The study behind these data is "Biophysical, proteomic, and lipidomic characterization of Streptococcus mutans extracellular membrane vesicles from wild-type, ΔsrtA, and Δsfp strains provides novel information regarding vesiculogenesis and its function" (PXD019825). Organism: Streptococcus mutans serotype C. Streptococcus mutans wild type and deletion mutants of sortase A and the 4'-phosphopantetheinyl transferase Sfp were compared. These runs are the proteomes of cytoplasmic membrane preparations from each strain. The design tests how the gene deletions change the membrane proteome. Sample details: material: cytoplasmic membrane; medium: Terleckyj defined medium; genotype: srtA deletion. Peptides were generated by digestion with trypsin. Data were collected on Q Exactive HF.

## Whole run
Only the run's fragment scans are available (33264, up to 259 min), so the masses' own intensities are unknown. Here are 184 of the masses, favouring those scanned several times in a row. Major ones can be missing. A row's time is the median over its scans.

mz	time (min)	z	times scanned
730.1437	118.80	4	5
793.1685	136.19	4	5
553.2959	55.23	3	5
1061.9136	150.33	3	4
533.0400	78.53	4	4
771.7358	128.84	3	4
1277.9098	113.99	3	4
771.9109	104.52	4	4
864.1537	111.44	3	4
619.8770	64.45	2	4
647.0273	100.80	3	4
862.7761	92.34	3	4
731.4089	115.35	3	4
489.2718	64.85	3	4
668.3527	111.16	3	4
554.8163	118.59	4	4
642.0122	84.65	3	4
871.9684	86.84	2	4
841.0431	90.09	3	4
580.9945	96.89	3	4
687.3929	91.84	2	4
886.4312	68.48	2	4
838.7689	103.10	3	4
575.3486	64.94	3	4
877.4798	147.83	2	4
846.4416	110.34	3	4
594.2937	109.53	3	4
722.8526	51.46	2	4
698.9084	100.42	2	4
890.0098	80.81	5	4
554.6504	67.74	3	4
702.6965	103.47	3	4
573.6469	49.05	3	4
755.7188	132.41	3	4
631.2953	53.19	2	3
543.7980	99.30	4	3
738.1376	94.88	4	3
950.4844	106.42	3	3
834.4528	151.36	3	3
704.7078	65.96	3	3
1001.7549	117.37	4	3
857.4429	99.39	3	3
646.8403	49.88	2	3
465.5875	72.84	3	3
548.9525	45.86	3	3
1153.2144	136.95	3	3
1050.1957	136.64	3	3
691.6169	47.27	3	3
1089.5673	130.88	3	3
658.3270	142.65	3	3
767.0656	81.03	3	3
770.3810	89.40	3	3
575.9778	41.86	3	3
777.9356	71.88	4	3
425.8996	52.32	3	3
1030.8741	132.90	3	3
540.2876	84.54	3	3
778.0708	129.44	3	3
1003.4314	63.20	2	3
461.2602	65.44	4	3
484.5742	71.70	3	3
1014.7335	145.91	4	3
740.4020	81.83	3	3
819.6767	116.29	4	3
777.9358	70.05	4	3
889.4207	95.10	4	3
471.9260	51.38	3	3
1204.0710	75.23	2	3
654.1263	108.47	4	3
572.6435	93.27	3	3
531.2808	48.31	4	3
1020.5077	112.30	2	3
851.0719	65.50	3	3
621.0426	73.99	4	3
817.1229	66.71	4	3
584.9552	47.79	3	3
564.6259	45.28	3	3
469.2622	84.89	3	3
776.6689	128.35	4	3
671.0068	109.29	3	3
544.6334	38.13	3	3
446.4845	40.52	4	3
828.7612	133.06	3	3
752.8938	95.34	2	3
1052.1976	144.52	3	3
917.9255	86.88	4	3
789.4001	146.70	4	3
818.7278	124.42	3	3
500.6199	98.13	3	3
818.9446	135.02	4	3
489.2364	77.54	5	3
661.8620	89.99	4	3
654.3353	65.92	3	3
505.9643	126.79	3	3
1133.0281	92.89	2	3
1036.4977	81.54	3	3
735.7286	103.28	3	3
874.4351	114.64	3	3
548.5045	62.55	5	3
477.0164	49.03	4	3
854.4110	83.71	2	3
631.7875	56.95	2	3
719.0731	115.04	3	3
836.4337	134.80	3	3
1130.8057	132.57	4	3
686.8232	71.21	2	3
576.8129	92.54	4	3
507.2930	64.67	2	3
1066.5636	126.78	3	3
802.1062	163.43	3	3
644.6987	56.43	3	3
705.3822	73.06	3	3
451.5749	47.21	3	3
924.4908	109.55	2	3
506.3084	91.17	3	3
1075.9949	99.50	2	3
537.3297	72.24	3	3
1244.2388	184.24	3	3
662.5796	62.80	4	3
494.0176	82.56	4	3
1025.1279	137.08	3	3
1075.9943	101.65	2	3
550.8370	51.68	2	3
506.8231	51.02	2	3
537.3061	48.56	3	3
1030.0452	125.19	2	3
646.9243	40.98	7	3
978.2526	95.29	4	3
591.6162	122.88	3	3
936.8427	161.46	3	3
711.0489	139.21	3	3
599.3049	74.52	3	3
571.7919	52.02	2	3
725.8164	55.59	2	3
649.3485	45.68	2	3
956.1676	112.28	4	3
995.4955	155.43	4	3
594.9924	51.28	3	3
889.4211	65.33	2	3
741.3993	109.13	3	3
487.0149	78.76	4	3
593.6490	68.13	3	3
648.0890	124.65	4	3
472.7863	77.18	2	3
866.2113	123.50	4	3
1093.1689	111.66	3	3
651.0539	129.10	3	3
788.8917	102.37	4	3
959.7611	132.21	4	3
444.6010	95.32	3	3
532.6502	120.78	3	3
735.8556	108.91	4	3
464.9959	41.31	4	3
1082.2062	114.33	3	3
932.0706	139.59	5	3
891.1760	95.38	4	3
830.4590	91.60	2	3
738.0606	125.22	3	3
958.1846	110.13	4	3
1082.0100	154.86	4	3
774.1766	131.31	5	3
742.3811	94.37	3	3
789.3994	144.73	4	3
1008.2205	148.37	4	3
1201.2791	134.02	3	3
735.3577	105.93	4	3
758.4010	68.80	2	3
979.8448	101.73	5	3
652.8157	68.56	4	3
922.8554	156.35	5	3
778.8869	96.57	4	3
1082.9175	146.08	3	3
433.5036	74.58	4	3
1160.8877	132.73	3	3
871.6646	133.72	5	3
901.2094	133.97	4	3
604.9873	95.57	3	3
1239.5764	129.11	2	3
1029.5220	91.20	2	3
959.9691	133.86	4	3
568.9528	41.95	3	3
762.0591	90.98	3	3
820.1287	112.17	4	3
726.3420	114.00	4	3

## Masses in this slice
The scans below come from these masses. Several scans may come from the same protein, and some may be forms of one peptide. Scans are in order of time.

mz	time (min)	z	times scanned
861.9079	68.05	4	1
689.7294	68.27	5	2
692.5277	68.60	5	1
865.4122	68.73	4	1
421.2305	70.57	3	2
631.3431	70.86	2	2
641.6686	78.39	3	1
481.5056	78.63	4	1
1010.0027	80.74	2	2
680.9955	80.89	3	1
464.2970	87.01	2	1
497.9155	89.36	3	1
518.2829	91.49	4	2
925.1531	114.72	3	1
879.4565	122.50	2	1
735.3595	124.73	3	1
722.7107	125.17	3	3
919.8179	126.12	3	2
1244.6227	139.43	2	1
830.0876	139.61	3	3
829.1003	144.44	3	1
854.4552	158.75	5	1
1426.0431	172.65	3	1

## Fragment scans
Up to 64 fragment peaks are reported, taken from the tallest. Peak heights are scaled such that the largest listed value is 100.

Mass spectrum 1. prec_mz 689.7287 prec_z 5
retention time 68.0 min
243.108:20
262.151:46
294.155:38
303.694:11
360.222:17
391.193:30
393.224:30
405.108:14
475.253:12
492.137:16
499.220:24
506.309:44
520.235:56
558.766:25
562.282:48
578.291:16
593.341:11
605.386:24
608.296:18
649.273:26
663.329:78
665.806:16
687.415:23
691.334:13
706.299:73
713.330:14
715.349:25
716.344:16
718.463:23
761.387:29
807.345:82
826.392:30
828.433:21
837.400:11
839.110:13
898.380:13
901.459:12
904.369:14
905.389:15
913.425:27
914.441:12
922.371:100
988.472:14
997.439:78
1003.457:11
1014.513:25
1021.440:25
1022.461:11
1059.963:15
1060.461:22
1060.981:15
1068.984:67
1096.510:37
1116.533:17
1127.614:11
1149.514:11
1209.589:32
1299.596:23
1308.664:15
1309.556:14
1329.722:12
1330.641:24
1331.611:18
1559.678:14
Assignment: LVVGHVLSC(cam)EDVPETHLHLC(cam)QVDTGEEESR, very high
Protein: Phenylalanine--tRNA ligase beta subunit (pheT, Q8CWX2)
Assignments:
922.371 → y8
807.345 → y7
706.299 → y6
1068.984 → y18²⁺
520.235 → y4
262.151 → y2
506.309 → b5
294.155 → internal VGH
1209.589 → b11
393.224 → internal VVGH
391.193 → y3
649.273 → y5
1021.440 → y9
715.349 → internal PETHLH
605.386 → b6
718.463 → b7
1060.461 → y18-NH3²⁺
492.137 → internal SC(cam)ED
578.291 → internal PETHL
1059.963 → y18-H2O²⁺
1308.664 → b12
904.369 → y8-H2O
405.108 → internal C(cam)ED
1559.678 → y13
1149.514 → y10

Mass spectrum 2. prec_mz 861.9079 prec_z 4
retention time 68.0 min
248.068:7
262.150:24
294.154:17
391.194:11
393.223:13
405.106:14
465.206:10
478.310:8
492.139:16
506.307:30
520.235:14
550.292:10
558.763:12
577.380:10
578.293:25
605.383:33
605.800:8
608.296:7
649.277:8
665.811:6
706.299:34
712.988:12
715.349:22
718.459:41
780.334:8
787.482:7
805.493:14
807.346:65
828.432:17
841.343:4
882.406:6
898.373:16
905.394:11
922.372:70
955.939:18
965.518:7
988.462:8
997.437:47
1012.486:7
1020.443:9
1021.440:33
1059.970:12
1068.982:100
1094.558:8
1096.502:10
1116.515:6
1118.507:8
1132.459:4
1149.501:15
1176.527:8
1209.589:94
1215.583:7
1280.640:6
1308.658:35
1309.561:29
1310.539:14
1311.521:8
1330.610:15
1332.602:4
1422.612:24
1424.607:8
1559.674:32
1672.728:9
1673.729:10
The same neutral mass as scan 1, at another charge and at about the same time. Recurring here: that scan's y5, y6, y7, y8, y9, y10, y13 and y18²⁺.
Assignment: LVVGHVLSC(cam)EDVPETHLHLC(cam)QVDTGEEESR, very high
Protein: Phenylalanine--tRNA ligase beta subunit (pheT, Q8CWX2)
Assignments:
1068.982 → y18²⁺
1209.589 → b11
922.372 → y8
807.346 → y7
718.459 → b7
1308.658 → b12
706.299 → y6
1021.440 → y9
1559.674 → y13
506.307 → b5
578.293 → internal PETHL
1422.612 → y12
262.150 → y2
715.349 → internal PETHLH
955.939 → y16²⁺
294.154 → internal VGH
492.139 → internal SC(cam)ED
1149.501 → y10
405.106 → internal C(cam)ED
805.493 → b8
520.235 → y4
393.223 → internal VVGH
712.988 → y18³⁺
1059.970 → y18-H2O²⁺
391.194 → y3
465.206 → internal PETH
1020.443 → y17²⁺
478.310 → a5
1118.507 → y19²⁺
1094.558 → b10
649.277 → y5
780.334 → y13²⁺
248.068 → internal SC(cam)
787.482 → b8-H2O
965.518 → b9

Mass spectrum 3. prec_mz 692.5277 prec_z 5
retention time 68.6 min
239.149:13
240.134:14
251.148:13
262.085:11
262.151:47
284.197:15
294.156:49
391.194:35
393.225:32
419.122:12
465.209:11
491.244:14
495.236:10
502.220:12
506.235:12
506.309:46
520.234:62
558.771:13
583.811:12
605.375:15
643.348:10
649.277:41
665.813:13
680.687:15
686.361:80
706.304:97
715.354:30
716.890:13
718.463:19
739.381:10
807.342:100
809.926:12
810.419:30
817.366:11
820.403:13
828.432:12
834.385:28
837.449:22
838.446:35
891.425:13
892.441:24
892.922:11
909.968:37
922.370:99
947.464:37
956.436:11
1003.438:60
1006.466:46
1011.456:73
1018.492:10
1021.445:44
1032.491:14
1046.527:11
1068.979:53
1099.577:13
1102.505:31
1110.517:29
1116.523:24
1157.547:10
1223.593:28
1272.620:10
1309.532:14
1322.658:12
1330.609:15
Assignment: LVVGHVLSC(cam)E(me)DVPETHLHLC(cam)QVDTGEEESR, very low; alternatively LVVGHVLSC(cam)ED(me)VPETHLHLC(cam)QVDTGEEESR, very low
Protein: Phenylalanine--tRNA ligase beta subunit (pheT, Q8CWX2), if the peptide is right
Assignments, assuming the first:
807.342 → y7
922.370 → y8
706.304 → y6
1011.456 → y17-H2O²⁺
520.234 → y4
1003.438 → y9-H2O
1068.979 → y18²⁺
294.156 → internal VGH
262.151 → y2
506.309 → b5
1021.445 → y9
649.277 → y5
391.194 → y3
393.225 → internal VVGH
715.354 → internal PETHLH
1223.593 → b11
718.463 → b7
605.375 → b6
1309.532 → y11
251.148 → internal HL
1322.658 → b12
419.122 → internal C(cam)E(me)D
502.220 → y4-H2O
465.209 → internal PETH

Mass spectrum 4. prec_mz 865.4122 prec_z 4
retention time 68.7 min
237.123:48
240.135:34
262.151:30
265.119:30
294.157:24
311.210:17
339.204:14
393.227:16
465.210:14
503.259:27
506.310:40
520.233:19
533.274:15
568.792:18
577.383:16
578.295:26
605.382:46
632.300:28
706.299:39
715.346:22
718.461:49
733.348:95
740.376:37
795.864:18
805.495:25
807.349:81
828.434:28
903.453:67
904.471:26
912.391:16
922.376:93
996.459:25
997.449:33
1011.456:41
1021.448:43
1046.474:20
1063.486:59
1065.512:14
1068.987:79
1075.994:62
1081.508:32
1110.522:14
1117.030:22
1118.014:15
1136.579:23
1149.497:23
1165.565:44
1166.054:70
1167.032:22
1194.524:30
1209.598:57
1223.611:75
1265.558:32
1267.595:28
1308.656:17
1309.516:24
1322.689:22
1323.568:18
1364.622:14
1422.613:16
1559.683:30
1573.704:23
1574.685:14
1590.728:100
Assignment: LVVGHVLSC(cam)EDVPE(me)THLHLC(cam)QVDTGEEESR, very low; alternatively LVVGHVLSC(cam)E(me)DVPETHLHLC(cam)QVDTGEEESR, very low; alternatively LVVGHVLSC(cam)ED(me)VPETHLHLC(cam)QVDTGEEESR, very low
Protein: Phenylalanine--tRNA ligase beta subunit (pheT, Q8CWX2)
Assignments, assuming the first:
1590.728 → b28-NH3²⁺
922.376 → y8
807.349 → y7
1075.994 → y18²⁺
1209.598 → b11
718.461 → b7
605.382 → b6
1021.448 → y9
506.310 → b5
706.299 → y6
1559.683 → y13
262.151 → y2
805.495 → b8
1309.516 → y11
294.157 → internal VGH
1149.497 → y10
1117.030 → y19-NH3²⁺
520.233 → y4
1308.656 → b12
577.383 → a6
1422.613 → y12
393.227 → internal VVGH

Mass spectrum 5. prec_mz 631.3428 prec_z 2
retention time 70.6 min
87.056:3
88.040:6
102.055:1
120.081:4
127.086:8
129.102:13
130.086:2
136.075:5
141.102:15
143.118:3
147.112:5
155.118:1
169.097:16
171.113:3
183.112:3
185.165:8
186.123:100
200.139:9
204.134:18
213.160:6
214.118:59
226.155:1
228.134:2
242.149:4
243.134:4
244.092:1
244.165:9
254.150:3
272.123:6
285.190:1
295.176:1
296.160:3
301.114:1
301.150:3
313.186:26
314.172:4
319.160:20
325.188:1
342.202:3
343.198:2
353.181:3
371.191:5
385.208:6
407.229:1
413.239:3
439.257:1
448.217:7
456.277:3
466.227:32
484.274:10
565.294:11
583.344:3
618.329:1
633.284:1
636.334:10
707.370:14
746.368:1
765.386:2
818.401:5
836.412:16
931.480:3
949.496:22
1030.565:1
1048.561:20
Assignment: NVVLEAAVFDGK, very high
Protein: Phenylalanine--tRNA ligase beta subunit (pheT, Q8CWX2)
Assignments:
186.123 → a2
214.118 → b2
466.227 → y4
313.186 → b3
949.496 → y9
319.160 → y3
1048.561 → y10
204.134 → y2
836.412 → y8
707.370 → y7
129.102 → y1-H2O
565.294 → y5
636.334 → y6
185.165 → internal VL-CO
448.217 → y4-H2O
88.040 → immonium D
385.208 → internal LEAA
213.160 → internal VL
272.123 → internal EAA
371.191 → internal EAAV
818.401 → y8-H2O
147.112 → y1
242.149 → internal AAV
243.134 → internal LE
314.172 → internal LEA
120.081 → immonium F
931.480 → y9-H2O
87.056 → a1
342.202 → internal VLE
413.239 → internal VLEA
143.118 → internal AV-CO
296.160 → b3-NH3
171.113 → internal AV
301.150 → y3-H2O
130.086 → y1-NH3
295.176 → b3-H2O
285.190 → a3
618.329 → y6-H2O
102.055 → immonium E

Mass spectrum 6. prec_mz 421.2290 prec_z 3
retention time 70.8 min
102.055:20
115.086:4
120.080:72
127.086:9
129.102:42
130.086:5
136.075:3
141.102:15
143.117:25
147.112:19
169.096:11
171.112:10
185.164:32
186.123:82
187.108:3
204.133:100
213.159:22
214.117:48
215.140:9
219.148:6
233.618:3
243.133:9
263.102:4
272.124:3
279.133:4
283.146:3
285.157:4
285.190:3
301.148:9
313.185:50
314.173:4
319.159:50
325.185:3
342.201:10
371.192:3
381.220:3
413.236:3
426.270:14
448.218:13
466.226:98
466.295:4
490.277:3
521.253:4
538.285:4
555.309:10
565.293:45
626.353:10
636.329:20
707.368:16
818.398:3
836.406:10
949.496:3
Same neutral mass as scan 5, in a different charge state and at about the same time. Shared peaks include that scan's y2, y3, y4, y5, y6, y7, y8 and y9.
Assignment: NVVLEAAVFDGK, very high
Protein: Phenylalanine--tRNA ligase beta subunit (pheT, Q8CWX2)
Assignments:
204.133 → y2
466.226 → y4
186.123 → a2
120.080 → immonium F
313.185 → b3
319.159 → y3
214.117 → b2
565.293 → y5
129.102 → y1-H2O
185.164 → internal VL-CO
143.117 → internal AV-CO
213.159 → internal VL
102.055 → immonium E
636.329 → y6
147.112 → y1
707.368 → y7
426.270 → b4
448.218 → y4-H2O
342.201 → internal VLE
555.309 → b5
836.406 → y8
171.112 → internal AV
626.353 → b6
243.133 → internal LE
215.140 → internal LE-CO
301.148 → y3-H2O
130.086 → y1-NH3
538.285 → b5-NH3
263.102 → internal FD
233.618 → y4²⁺
187.108 → y2-NH3
818.398 → y8-H2O
949.496 → y9
272.124 → internal EAA
285.190 → a3
413.236 → internal VLEA
371.192 → internal EAAV

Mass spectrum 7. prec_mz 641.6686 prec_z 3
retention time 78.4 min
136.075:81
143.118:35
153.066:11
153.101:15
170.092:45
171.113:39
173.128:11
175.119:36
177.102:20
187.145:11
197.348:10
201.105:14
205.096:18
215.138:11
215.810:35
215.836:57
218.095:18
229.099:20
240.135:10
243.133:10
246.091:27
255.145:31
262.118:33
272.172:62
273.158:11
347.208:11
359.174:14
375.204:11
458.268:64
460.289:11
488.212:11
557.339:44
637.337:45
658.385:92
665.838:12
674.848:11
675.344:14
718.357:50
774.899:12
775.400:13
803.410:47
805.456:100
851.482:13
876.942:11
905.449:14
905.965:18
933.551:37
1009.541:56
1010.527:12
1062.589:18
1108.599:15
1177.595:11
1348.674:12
Assignment: LGFGLSGNDEKFTVSVPR, very high
Protein: Phenylalanine--tRNA ligase beta subunit (pheT, Q8CWX2)
Assignments:
805.456 → y7
658.385 → y6
458.268 → y4
272.172 → y2
718.357 → y13²⁺
803.410 → y15²⁺
637.337 → y11-H2O²⁺
557.339 → y5
171.113 → b2
933.551 → y8
175.119 → y1
143.118 → a2
262.118 → internal GFG
255.145 → y2-NH3
177.102 → internal GF-CO
205.096 → internal GF
1062.589 → y9
153.101 → b2-H2O
675.344 → y12²⁺ M+1
905.449 → y17²⁺
775.400 → y14²⁺ M+1
1348.674 → y12
774.899 → y14²⁺
665.838 → y12-H2O²⁺
375.204 → b4
674.848 → y12²⁺
347.208 → a4
876.942 → y16²⁺

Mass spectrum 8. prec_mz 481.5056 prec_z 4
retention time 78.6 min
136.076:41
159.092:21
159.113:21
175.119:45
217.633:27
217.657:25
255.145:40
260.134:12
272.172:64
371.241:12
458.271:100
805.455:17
Same neutral mass as scan 7, in a different charge state and at about the same time. The peaks in common include that scan's y1, y2, y4 and y7.
Assignment: LGFGLSGNDEKFTVSVPR, high
Protein: Phenylalanine--tRNA ligase beta subunit (pheT, Q8CWX2)
Assignments:
458.271 → y4
272.172 → y2
175.119 → y1
255.145 → y2-NH3
805.455 → y7
371.241 → y3

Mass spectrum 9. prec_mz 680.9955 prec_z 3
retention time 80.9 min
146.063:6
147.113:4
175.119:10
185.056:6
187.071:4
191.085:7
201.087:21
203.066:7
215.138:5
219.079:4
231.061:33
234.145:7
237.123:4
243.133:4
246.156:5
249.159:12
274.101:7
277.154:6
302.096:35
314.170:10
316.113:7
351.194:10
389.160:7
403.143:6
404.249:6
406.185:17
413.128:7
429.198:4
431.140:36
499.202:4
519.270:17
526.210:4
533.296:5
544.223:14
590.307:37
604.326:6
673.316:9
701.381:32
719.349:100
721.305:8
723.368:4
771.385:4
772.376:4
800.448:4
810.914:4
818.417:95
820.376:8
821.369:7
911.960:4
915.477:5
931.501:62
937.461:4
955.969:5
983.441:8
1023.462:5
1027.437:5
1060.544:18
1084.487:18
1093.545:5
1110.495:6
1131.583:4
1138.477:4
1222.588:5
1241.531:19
Assignment: MSTTGIEVEGVDVPAEGLSK plus a sodium ion in place of a proton (+21.982 Da), site not determined, low
Protein: Phenylalanine--tRNA ligase beta subunit (pheT, Q8CWX2), if the peptide is right
Assignments:
701.381 → y7
1241.531 → b12
351.194 → y7²⁺
234.145 → y2
191.085 → a2
404.249 → y4
604.326 → y6
1027.437 → b10
915.477 → y9
533.296 → y5
1222.588 → y12
911.960 → y18²⁺
800.448 → y8
219.079 → b2
810.914 → y16²⁺
147.113 → y1

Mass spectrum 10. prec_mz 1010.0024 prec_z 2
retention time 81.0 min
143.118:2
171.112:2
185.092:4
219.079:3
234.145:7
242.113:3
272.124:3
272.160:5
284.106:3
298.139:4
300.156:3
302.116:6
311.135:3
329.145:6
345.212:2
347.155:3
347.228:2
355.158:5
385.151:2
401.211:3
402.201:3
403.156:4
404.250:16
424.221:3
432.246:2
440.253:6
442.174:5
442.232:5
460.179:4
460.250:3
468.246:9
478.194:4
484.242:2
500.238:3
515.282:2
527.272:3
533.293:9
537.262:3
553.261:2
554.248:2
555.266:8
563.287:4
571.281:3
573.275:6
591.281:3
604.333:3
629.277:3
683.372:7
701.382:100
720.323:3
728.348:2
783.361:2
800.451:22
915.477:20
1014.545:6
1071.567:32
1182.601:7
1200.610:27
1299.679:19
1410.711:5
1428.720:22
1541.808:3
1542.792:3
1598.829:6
Assignment: MSTTGIEVEGVDVPAEGLSK, very high
Protein: Phenylalanine--tRNA ligase beta subunit (pheT, Q8CWX2)
Assignments:
701.382 → y7
1071.567 → y11
1200.610 → y12
800.451 → y8
1428.720 → y14
915.477 → y9
1299.679 → y13
404.250 → y4
533.293 → y5
468.246 → internal PAEGL
683.372 → y7-H2O
1182.601 → y12-H2O
234.145 → y2
573.275 → b6-H2O
1014.545 → y10
1598.829 → y16
302.116 → b3-H2O
1410.711 → y14-H2O
272.160 → internal TGI
298.139 → internal PAE
563.287 → a6
478.194 → b5
219.079 → b2
720.323 → b7
300.156 → internal GIE
1541.808 → y15
591.281 → b6
604.333 → y6
272.124 → internal GVD
347.155 → internal STTG
171.112 → internal GI
347.228 → y3
143.118 → internal GI-CO
515.282 → y5-H2O

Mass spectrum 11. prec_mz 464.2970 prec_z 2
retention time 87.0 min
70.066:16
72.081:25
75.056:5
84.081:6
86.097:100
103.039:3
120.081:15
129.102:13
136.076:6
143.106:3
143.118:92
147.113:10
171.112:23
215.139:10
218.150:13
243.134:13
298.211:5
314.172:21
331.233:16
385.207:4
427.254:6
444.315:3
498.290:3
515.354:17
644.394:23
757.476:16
Assignment: GILEAILAK, very high
Protein: a variant or close relative of Phenylalanine--tRNA ligase beta subunit (pheT, Q8CWX2)
Assignments:
86.097 → immonium L/I
143.118 → a2
644.394 → y6
171.112 → b2
314.172 → internal LEA
515.354 → y5
757.476 → y7
331.233 → y3
243.134 → internal LE
129.102 → y1-H2O
218.150 → y2
215.139 → internal LE-CO
147.113 → y1
427.254 → internal ILEA
84.081 → immonium K-NH3
298.211 → internal AIL
444.315 → y4

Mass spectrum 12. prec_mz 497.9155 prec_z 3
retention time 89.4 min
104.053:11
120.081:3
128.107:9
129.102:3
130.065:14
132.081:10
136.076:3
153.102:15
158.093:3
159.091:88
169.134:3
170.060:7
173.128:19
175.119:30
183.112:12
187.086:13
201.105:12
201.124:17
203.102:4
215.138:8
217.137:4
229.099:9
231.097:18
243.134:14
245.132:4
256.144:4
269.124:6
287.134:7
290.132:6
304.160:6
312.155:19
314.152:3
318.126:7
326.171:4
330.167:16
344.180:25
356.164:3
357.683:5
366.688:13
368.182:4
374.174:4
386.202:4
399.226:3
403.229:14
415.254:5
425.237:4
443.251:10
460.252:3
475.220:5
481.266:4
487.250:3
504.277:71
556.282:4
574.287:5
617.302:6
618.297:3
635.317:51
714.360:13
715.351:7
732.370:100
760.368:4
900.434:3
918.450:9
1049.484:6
Assignment: VTELMWPMTVER, very high
Protein: a variant or close relative of Phenylalanine--tRNA ligase beta subunit (pheT, Q8CWX2)
Assignments:
732.370 → y6
159.091 → immonium W
504.277 → y4
635.317 → y5
175.119 → y1
344.180 → internal TEL
312.155 → b3-H2O
173.128 → a2
231.097 → internal TE
201.124 → b2
330.167 → b3
403.229 → y3
243.134 → internal EL
714.360 → y6-H2O
366.688 → y6²⁺
183.112 → b2-H2O
201.105 → internal PM-CO
104.053 → immonium M
443.251 → b4
918.450 → y7
229.099 → internal PM
215.138 → internal EL-CO
287.134 → y2-NH3
318.126 → internal MW
304.160 → y2
1049.484 → y8
617.302 → y5-H2O
290.132 → internal MW-CO
475.220 → internal TELM
415.254 → a4
357.683 → y6-H2O²⁺
574.287 → b5
217.137 → internal LM-CO
326.171 → internal TEL-H2O
556.282 → b5-H2O
386.202 → y3-NH3
425.237 → b4-H2O
245.132 → internal LM
203.102 → internal TE-CO
374.174 → internal ELM
760.368 → b6
487.250 → y4-NH3
356.164 → internal ELM-H2O
900.434 → y7-H2O
618.297 → y5-NH3
158.093 → y1-NH3

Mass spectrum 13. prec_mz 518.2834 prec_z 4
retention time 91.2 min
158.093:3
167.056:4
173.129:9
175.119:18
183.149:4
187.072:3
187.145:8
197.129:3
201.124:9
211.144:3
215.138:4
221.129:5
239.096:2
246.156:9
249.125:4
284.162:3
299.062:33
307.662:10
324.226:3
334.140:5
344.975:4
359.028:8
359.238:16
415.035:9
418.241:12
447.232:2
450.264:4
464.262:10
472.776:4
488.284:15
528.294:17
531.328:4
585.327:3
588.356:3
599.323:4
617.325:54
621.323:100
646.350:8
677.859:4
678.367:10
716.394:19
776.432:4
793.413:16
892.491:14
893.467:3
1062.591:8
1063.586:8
Assignment: RRWDISIQADLVEEIAR, very high
Protein: Phenylalanine--tRNA ligase beta subunit (pheT, Q8CWX2)
Assignments:
621.323 → b10²⁺
617.325 → y5
716.394 → y6
175.119 → y1
528.294 → b8²⁺
359.238 → y3
488.284 → y4
307.662 → b4²⁺
464.262 → b7²⁺
173.129 → internal IS-CO
201.124 → internal IS
246.156 → y2
677.859 → b11²⁺
187.072 → internal AD
158.093 → y1-NH3

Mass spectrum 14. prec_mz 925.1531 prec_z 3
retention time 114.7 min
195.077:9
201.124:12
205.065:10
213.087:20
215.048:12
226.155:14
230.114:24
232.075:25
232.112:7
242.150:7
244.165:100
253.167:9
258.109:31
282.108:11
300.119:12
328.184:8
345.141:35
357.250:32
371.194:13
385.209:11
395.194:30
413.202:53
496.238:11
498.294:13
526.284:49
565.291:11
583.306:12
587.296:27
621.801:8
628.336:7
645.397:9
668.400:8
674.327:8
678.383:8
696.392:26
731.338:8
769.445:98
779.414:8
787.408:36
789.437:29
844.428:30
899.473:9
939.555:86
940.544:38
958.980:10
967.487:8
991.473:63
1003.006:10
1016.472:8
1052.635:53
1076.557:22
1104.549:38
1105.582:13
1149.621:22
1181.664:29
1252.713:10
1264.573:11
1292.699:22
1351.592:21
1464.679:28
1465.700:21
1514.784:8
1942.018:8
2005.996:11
Assignment: IRGMESLGM(ox)IC(cam)SLQELGLPDSIIPK, high
Protein: Phenylalanine--tRNA ligase beta subunit (pheT, Q8CWX2)
Assignments:
244.165 → y2
769.445 → y7
939.555 → y9
991.473 → b9
1052.635 → y10
413.202 → internal LPDS
526.284 → internal PDSII
1104.549 → b10
787.408 → b7
357.250 → y3
258.109 → internal QE
844.428 → b8
1181.664 → y11
1464.679 → b13
587.296 → b5
230.114 → internal QE-CO
1076.557 → a10
1292.699 → y12-NH3
1351.592 → b12
213.087 → internal PD
226.155 → y2-H2O
371.194 → internal LQE
300.119 → internal PDS
201.124 → internal SL
496.238 → b9²⁺
1264.573 → b11
282.108 → internal PDS-H2O
385.209 → b7-H2O²⁺
205.065 → internal GM(ox)
1003.006 → b18²⁺
253.167 → b2-NH3
674.327 → b6
328.184 → y6-NH3²⁺
242.150 → internal LQ

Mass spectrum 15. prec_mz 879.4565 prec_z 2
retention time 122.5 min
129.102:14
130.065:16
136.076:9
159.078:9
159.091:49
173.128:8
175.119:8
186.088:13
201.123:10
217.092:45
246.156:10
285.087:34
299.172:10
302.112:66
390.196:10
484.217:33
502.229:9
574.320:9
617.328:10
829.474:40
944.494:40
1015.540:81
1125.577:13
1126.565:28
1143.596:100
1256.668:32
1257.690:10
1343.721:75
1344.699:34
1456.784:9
Relative to scan 13, this peptide measures about 312.21 Da lighter. The peaks in common include scan 13's y1, y2 and y5.
Assignment: WDISIQADLVEEIAR, very high
Protein: Phenylalanine--tRNA ligase beta subunit (pheT, Q8CWX2)
Assignments:
1143.596 → y10
1015.540 → y9
1343.721 → y12
302.112 → b2
159.091 → immonium W
829.474 → y7
944.494 → y8
484.217 → b4-H2O
1256.668 → y11
1126.565 → y10-NH3
1125.577 → y10-H2O
617.328 → y5
201.123 → internal IS
246.156 → y2
1456.784 → y13
502.229 → b4
175.119 → y1
173.128 → internal IS-CO

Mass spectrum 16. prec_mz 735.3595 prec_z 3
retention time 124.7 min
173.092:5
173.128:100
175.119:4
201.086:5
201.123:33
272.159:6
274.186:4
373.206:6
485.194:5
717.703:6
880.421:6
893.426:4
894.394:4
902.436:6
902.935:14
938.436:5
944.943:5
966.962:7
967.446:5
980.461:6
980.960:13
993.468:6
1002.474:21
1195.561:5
Assignment: SLAEGSGLSEIISYALTTPEK with a calcium ion in place of two protons (+37.947 Da) (unlocalised), low
Protein: a variant or close relative of Phenylalanine--tRNA ligase beta subunit (pheT, Q8CWX2), if the peptide is right
Assignments:
173.128 → a2
201.123 → b2
1002.474 → y19²⁺
966.962 → y18²⁺
272.159 → b3
993.468 → y19-H2O²⁺
902.436 → y17²⁺
373.206 → y3
201.086 → internal AE
173.092 → internal AE-CO
1195.561 → b12
893.426 → y17-H2O²⁺

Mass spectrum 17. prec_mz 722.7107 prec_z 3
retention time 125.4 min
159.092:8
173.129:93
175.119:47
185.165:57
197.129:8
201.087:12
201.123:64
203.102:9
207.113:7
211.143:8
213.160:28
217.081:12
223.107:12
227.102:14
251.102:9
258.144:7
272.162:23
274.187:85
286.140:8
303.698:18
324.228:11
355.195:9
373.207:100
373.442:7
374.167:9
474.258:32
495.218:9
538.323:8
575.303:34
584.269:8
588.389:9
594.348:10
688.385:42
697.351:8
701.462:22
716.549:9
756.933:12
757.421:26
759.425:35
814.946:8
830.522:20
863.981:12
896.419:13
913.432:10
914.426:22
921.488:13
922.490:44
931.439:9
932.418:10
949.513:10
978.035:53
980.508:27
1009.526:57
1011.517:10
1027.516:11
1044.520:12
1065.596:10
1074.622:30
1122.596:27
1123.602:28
Assignment: SLAEGSGLSEIISYALTTPEK, very high
Protein: a variant or close relative of Phenylalanine--tRNA ligase beta subunit (pheT, Q8CWX2)
Assignments:
373.207 → y3
173.129 → a2
201.123 → b2
1009.526 → y9
922.490 → y8
688.385 → y6
759.425 → y7
575.303 → y5
474.258 → y4
1123.602 → y10 M+1
1122.596 → y10
272.162 → b3
227.102 → internal PE
201.087 → internal AE
217.081 → internal SE
223.107 → internal SY-CO
1044.520 → b11
913.432 → b10-H2O
355.195 → y3-H2O
251.102 → internal SY
203.102 → internal TT
931.439 → b10
697.351 → b8-H2O
584.269 → b7-H2O
258.144 → y2-H2O

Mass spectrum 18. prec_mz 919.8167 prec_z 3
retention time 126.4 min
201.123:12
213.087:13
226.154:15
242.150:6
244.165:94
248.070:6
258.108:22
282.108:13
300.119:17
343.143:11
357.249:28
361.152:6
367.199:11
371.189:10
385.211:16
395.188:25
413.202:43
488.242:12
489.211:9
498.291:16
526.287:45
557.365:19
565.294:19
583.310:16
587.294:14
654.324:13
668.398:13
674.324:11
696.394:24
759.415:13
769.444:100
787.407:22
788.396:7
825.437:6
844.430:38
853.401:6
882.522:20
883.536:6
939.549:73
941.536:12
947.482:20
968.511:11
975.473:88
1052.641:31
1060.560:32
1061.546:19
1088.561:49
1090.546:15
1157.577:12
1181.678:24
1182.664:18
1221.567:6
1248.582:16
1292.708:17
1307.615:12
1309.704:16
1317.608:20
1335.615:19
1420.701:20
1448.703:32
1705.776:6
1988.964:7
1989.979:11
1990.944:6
Compared with scan 14, this peptide measures about 16.01 Da lighter. Recurring here: that scan's b7, b8, y2, y3, y7, y9, y10 and y11. Shifted by that mass, divided by the ion's charge: scan 14's b9 to 975.473, b9²⁺ to 488.242, b10 to 1088.561, b11 to 1248.582.
Assignment: IRGMESLGMIC(cam)SLQELGLPDSIIPK, very high
Protein: Phenylalanine--tRNA ligase beta subunit (pheT, Q8CWX2)
Assignments:
769.444 → y7
244.165 → y2
975.473 → b9
939.549 → y9
1088.561 → b10
526.287 → internal PDSII
413.202 → internal LPDS
844.430 → b8
1448.703 → b13
1060.560 → a10
1052.641 → y10
357.249 → y3
1181.678 → y11
258.108 → internal QE
787.407 → b7
882.522 → y8
947.482 → a9
1317.608 → b12-H2O
1420.701 → a13
1335.615 → b12
557.365 → y5
300.119 → internal PDS
1292.708 → y12-NH3
1248.582 → b11
385.211 → b7-H2O²⁺
226.154 → y2-H2O
587.294 → b5
282.108 → internal PDS-H2O
213.087 → internal PD
759.415 → a7
201.123 → internal SL
488.242 → b9²⁺
1307.615 → a12
1989.979 → b18 M+1
674.324 → b6
343.143 → internal IC(cam)S-H2O
371.189 → internal LQE
489.211 → internal C(cam)SLQ
1988.964 → b18
361.152 → internal IC(cam)S
1705.776 → b15
853.401 → b15²⁺
242.150 → internal LQ
248.070 → internal C(cam)S

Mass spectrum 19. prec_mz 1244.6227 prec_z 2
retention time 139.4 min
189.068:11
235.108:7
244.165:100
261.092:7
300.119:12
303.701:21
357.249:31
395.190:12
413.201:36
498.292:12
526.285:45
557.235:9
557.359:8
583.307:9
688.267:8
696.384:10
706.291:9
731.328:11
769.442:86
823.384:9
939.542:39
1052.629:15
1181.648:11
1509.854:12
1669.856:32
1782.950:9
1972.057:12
Relative to scan 18, the neutral mass is about 269.20 Da lighter. Shared peaks include scan 18's y2, y3, y5, y7, y9 and y10. Moved by the same mass: that scan's b9 to 706.291 (b7 here).
Assignment: GMESLGMIC(cam)SLQELGLPDSIIPK, high
Protein: Phenylalanine--tRNA ligase beta subunit (pheT, Q8CWX2)
Assignments:
244.165 → y2
769.442 → y7
526.285 → internal PDSII
939.542 → y9
413.201 → internal LPDS
1669.856 → y15
357.249 → y3
1052.629 → y10
300.119 → internal PDS
1509.854 → y14
1181.648 → y11
189.068 → b2
557.235 → b6-H2O
1782.950 → y16
706.291 → b7
557.359 → y5
688.267 → b7-H2O

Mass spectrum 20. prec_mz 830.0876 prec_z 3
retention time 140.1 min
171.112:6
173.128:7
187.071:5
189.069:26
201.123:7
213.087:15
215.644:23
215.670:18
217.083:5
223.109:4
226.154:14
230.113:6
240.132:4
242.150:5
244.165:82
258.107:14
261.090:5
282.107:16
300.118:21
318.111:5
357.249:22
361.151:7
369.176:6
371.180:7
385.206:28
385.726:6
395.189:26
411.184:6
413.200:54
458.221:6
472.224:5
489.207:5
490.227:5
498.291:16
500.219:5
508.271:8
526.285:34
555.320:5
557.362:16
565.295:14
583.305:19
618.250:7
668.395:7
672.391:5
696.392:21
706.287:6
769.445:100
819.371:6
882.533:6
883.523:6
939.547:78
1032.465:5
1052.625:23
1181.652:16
Same neutral mass as scan 19, at another charge. Shared peaks include scan 19's b2, b7, y2, y3, y5, y7, y9 and y10.
Assignment: GMESLGMIC(cam)SLQELGLPDSIIPK, very high
Protein: Phenylalanine--tRNA ligase beta subunit (pheT, Q8CWX2)
Assignments:
769.445 → y7
244.165 → y2
939.547 → y9
413.200 → internal LPDS
526.285 → internal PDSII
189.069 → b2
1052.625 → y10
357.249 → y3
300.118 → internal PDS
557.362 → y5
282.107 → internal PDS-H2O
213.087 → internal PD
226.154 → y2-H2O
258.107 → internal QE
201.123 → internal SL
173.128 → internal SL-CO
361.151 → internal IC(cam)S
458.221 → internal SLQE
706.287 → b7
819.371 → b8
882.533 → y8
171.112 → internal LG
230.113 → internal QE-CO
261.090 → internal ME
672.391 → y6
318.111 → b3
242.150 → internal LQ
217.083 → internal ES
500.219 → b5-H2O

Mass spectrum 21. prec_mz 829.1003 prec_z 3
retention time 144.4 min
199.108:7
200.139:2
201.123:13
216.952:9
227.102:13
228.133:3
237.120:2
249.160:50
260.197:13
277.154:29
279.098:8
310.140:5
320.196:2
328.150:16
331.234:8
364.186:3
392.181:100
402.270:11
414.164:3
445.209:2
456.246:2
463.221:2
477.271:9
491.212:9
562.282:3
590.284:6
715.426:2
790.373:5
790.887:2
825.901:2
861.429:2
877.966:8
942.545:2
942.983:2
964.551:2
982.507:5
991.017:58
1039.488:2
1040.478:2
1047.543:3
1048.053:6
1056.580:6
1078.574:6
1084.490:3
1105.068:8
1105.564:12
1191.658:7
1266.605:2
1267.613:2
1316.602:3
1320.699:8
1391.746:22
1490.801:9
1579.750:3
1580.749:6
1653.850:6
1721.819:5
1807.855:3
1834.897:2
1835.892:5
Assignment: LYDIPETYVAELNLNALEAALK and a sodium ion in place of a proton (+21.982 Da), position not fixed by the fragments, high
Protein: a variant or close relative of Phenylalanine--tRNA ligase beta subunit (pheT, Q8CWX2)
Assignments:
392.181 → b3
991.017 → y18²⁺
249.160 → a2
277.154 → b2
1391.746 → y13
328.150 → internal PET
260.197 → y2
227.102 → internal PE
1105.564 → y20²⁺ M+1
402.270 → y4
1490.801 → y14
491.212 → internal PETY
877.966 → y16²⁺
1320.699 → y12
279.098 → internal YD
1105.068 → y20²⁺
331.234 → y3
1191.658 → y11
199.108 → internal PE-CO
1048.053 → y19²⁺ M+1
1078.574 → y10
590.284 → internal PETYV
1653.850 → y15
310.140 → internal PET-H2O
982.507 → y18-NH3²⁺
364.186 → a3
228.133 → internal LN
1047.543 → y19²⁺
200.139 → internal LN-CO
463.221 → internal YVAE
964.551 → y9

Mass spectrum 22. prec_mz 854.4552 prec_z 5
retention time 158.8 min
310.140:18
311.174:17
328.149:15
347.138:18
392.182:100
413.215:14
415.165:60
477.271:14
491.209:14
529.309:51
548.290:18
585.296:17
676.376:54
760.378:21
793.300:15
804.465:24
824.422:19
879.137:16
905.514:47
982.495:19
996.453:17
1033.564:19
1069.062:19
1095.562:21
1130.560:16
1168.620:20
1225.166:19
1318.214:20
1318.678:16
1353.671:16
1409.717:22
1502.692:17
Assignment: LYDIPETYVAELNLNALEAALKSDLVFEDITKFPAVSR, low
Protein: a variant or close relative of Phenylalanine--tRNA ligase beta subunit (pheT, Q8CWX2), if the peptide is right
Assignments:
392.182 → b3
676.376 → y6
529.309 → y5
905.514 → y8
804.465 → y7
1409.717 → y12
1168.620 → y21²⁺
1225.166 → y22²⁺
310.140 → internal PET-H2O
328.149 → internal PET
413.215 → internal NLNA
491.209 → internal PETY

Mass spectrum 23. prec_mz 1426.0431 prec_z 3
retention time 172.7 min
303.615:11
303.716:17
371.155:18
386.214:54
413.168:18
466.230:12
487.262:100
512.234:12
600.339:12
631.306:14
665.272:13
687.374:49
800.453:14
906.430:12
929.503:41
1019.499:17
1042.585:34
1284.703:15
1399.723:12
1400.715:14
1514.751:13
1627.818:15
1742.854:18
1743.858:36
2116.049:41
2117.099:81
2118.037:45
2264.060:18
Assignment: EYSDGIQILPEDAVPGESIFPYLDLDDEIIELSITPNR, high
Protein: Phenylalanine--tRNA ligase beta subunit (pheT, Q8CWX2)
Assignments:
487.262 → y4
386.214 → y3
687.374 → y6
2116.049 → y18
929.503 → y8
1743.858 → y15 M+1
1042.585 → y9
371.155 → internal PGES
1742.854 → y15
1019.499 → b9
1627.818 → y14
1284.703 → y11
800.453 → y7
631.306 → internal PGESIF
1400.715 → y12 M+1
1514.751 → y13
665.272 → b6
1399.723 → y12
600.339 → y5
512.234 → internal PEDAV
906.430 → b8

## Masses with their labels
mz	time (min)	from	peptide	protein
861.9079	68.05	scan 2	LVVGHVLSC(cam)EDVPETHLHLC(cam)QVDTGEEESR	pheT
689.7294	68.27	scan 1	LVVGHVLSC(cam)EDVPETHLHLC(cam)QVDTGEEESR	pheT
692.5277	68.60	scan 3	LVVGHVLSC(cam)E(me)DVPETHLHLC(cam)QVDTGEEESR (only a guess)	pheT, if the peptide is right
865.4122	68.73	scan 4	LVVGHVLSC(cam)EDVPE(me)THLHLC(cam)QVDTGEEESR (site uncertain)	pheT
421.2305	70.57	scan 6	NVVLEAAVFDGK	pheT
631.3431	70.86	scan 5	NVVLEAAVFDGK	pheT
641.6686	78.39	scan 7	LGFGLSGNDEKFTVSVPR	pheT
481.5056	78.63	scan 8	LGFGLSGNDEKFTVSVPR	pheT
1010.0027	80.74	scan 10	MSTTGIEVEGVDVPAEGLSK	pheT
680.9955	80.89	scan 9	MSTTGIEVEGVDVPAEGLSK with a sodium ion in place of a proton (+21.982 Da); the site is not settled (only a guess)	pheT, if the peptide is right
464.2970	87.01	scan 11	GILEAILAK	a variant or close relative of pheT
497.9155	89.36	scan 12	VTELMWPMTVER	a variant or close relative of pheT
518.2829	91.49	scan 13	RRWDISIQADLVEEIAR	pheT
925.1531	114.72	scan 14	IRGMESLGM(ox)IC(cam)SLQELGLPDSIIPK	pheT
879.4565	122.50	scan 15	WDISIQADLVEEIAR	pheT
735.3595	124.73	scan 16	SLAEGSGLSEIISYALTTPEK with a calcium ion in place of two protons (+37.947 Da); the site is not settled (only a guess)	a variant or close relative of pheT, if the peptide is right
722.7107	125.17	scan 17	SLAEGSGLSEIISYALTTPEK	a variant or close relative of pheT
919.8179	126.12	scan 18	IRGMESLGMIC(cam)SLQELGLPDSIIPK	pheT
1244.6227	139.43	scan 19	GMESLGMIC(cam)SLQELGLPDSIIPK	pheT
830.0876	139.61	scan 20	GMESLGMIC(cam)SLQELGLPDSIIPK	pheT
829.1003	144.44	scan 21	LYDIPETYVAELNLNALEAALK plus a sodium ion in place of a proton (+21.982 Da), site not determined	a variant or close relative of pheT
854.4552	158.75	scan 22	LYDIPETYVAELNLNALEAALKSDLVFEDITKFPAVSR (uncertain)	a variant or close relative of pheT, if the peptide is right
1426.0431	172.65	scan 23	EYSDGIQILPEDAVPGESIFPYLDLDDEIIELSITPNR	pheT

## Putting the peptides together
- Scans 1, 2, 4, 5, 6, 7, 8, 10, 11, 12, 13, 14, 15, 17, 18, 19, 20, 21 and 23: 13 peptides of Phenylalanine--tRNA ligase beta subunit (pheT, Q8CWX2) or of its close relatives. Scans 3, 9, 16 and 22 may belong here too.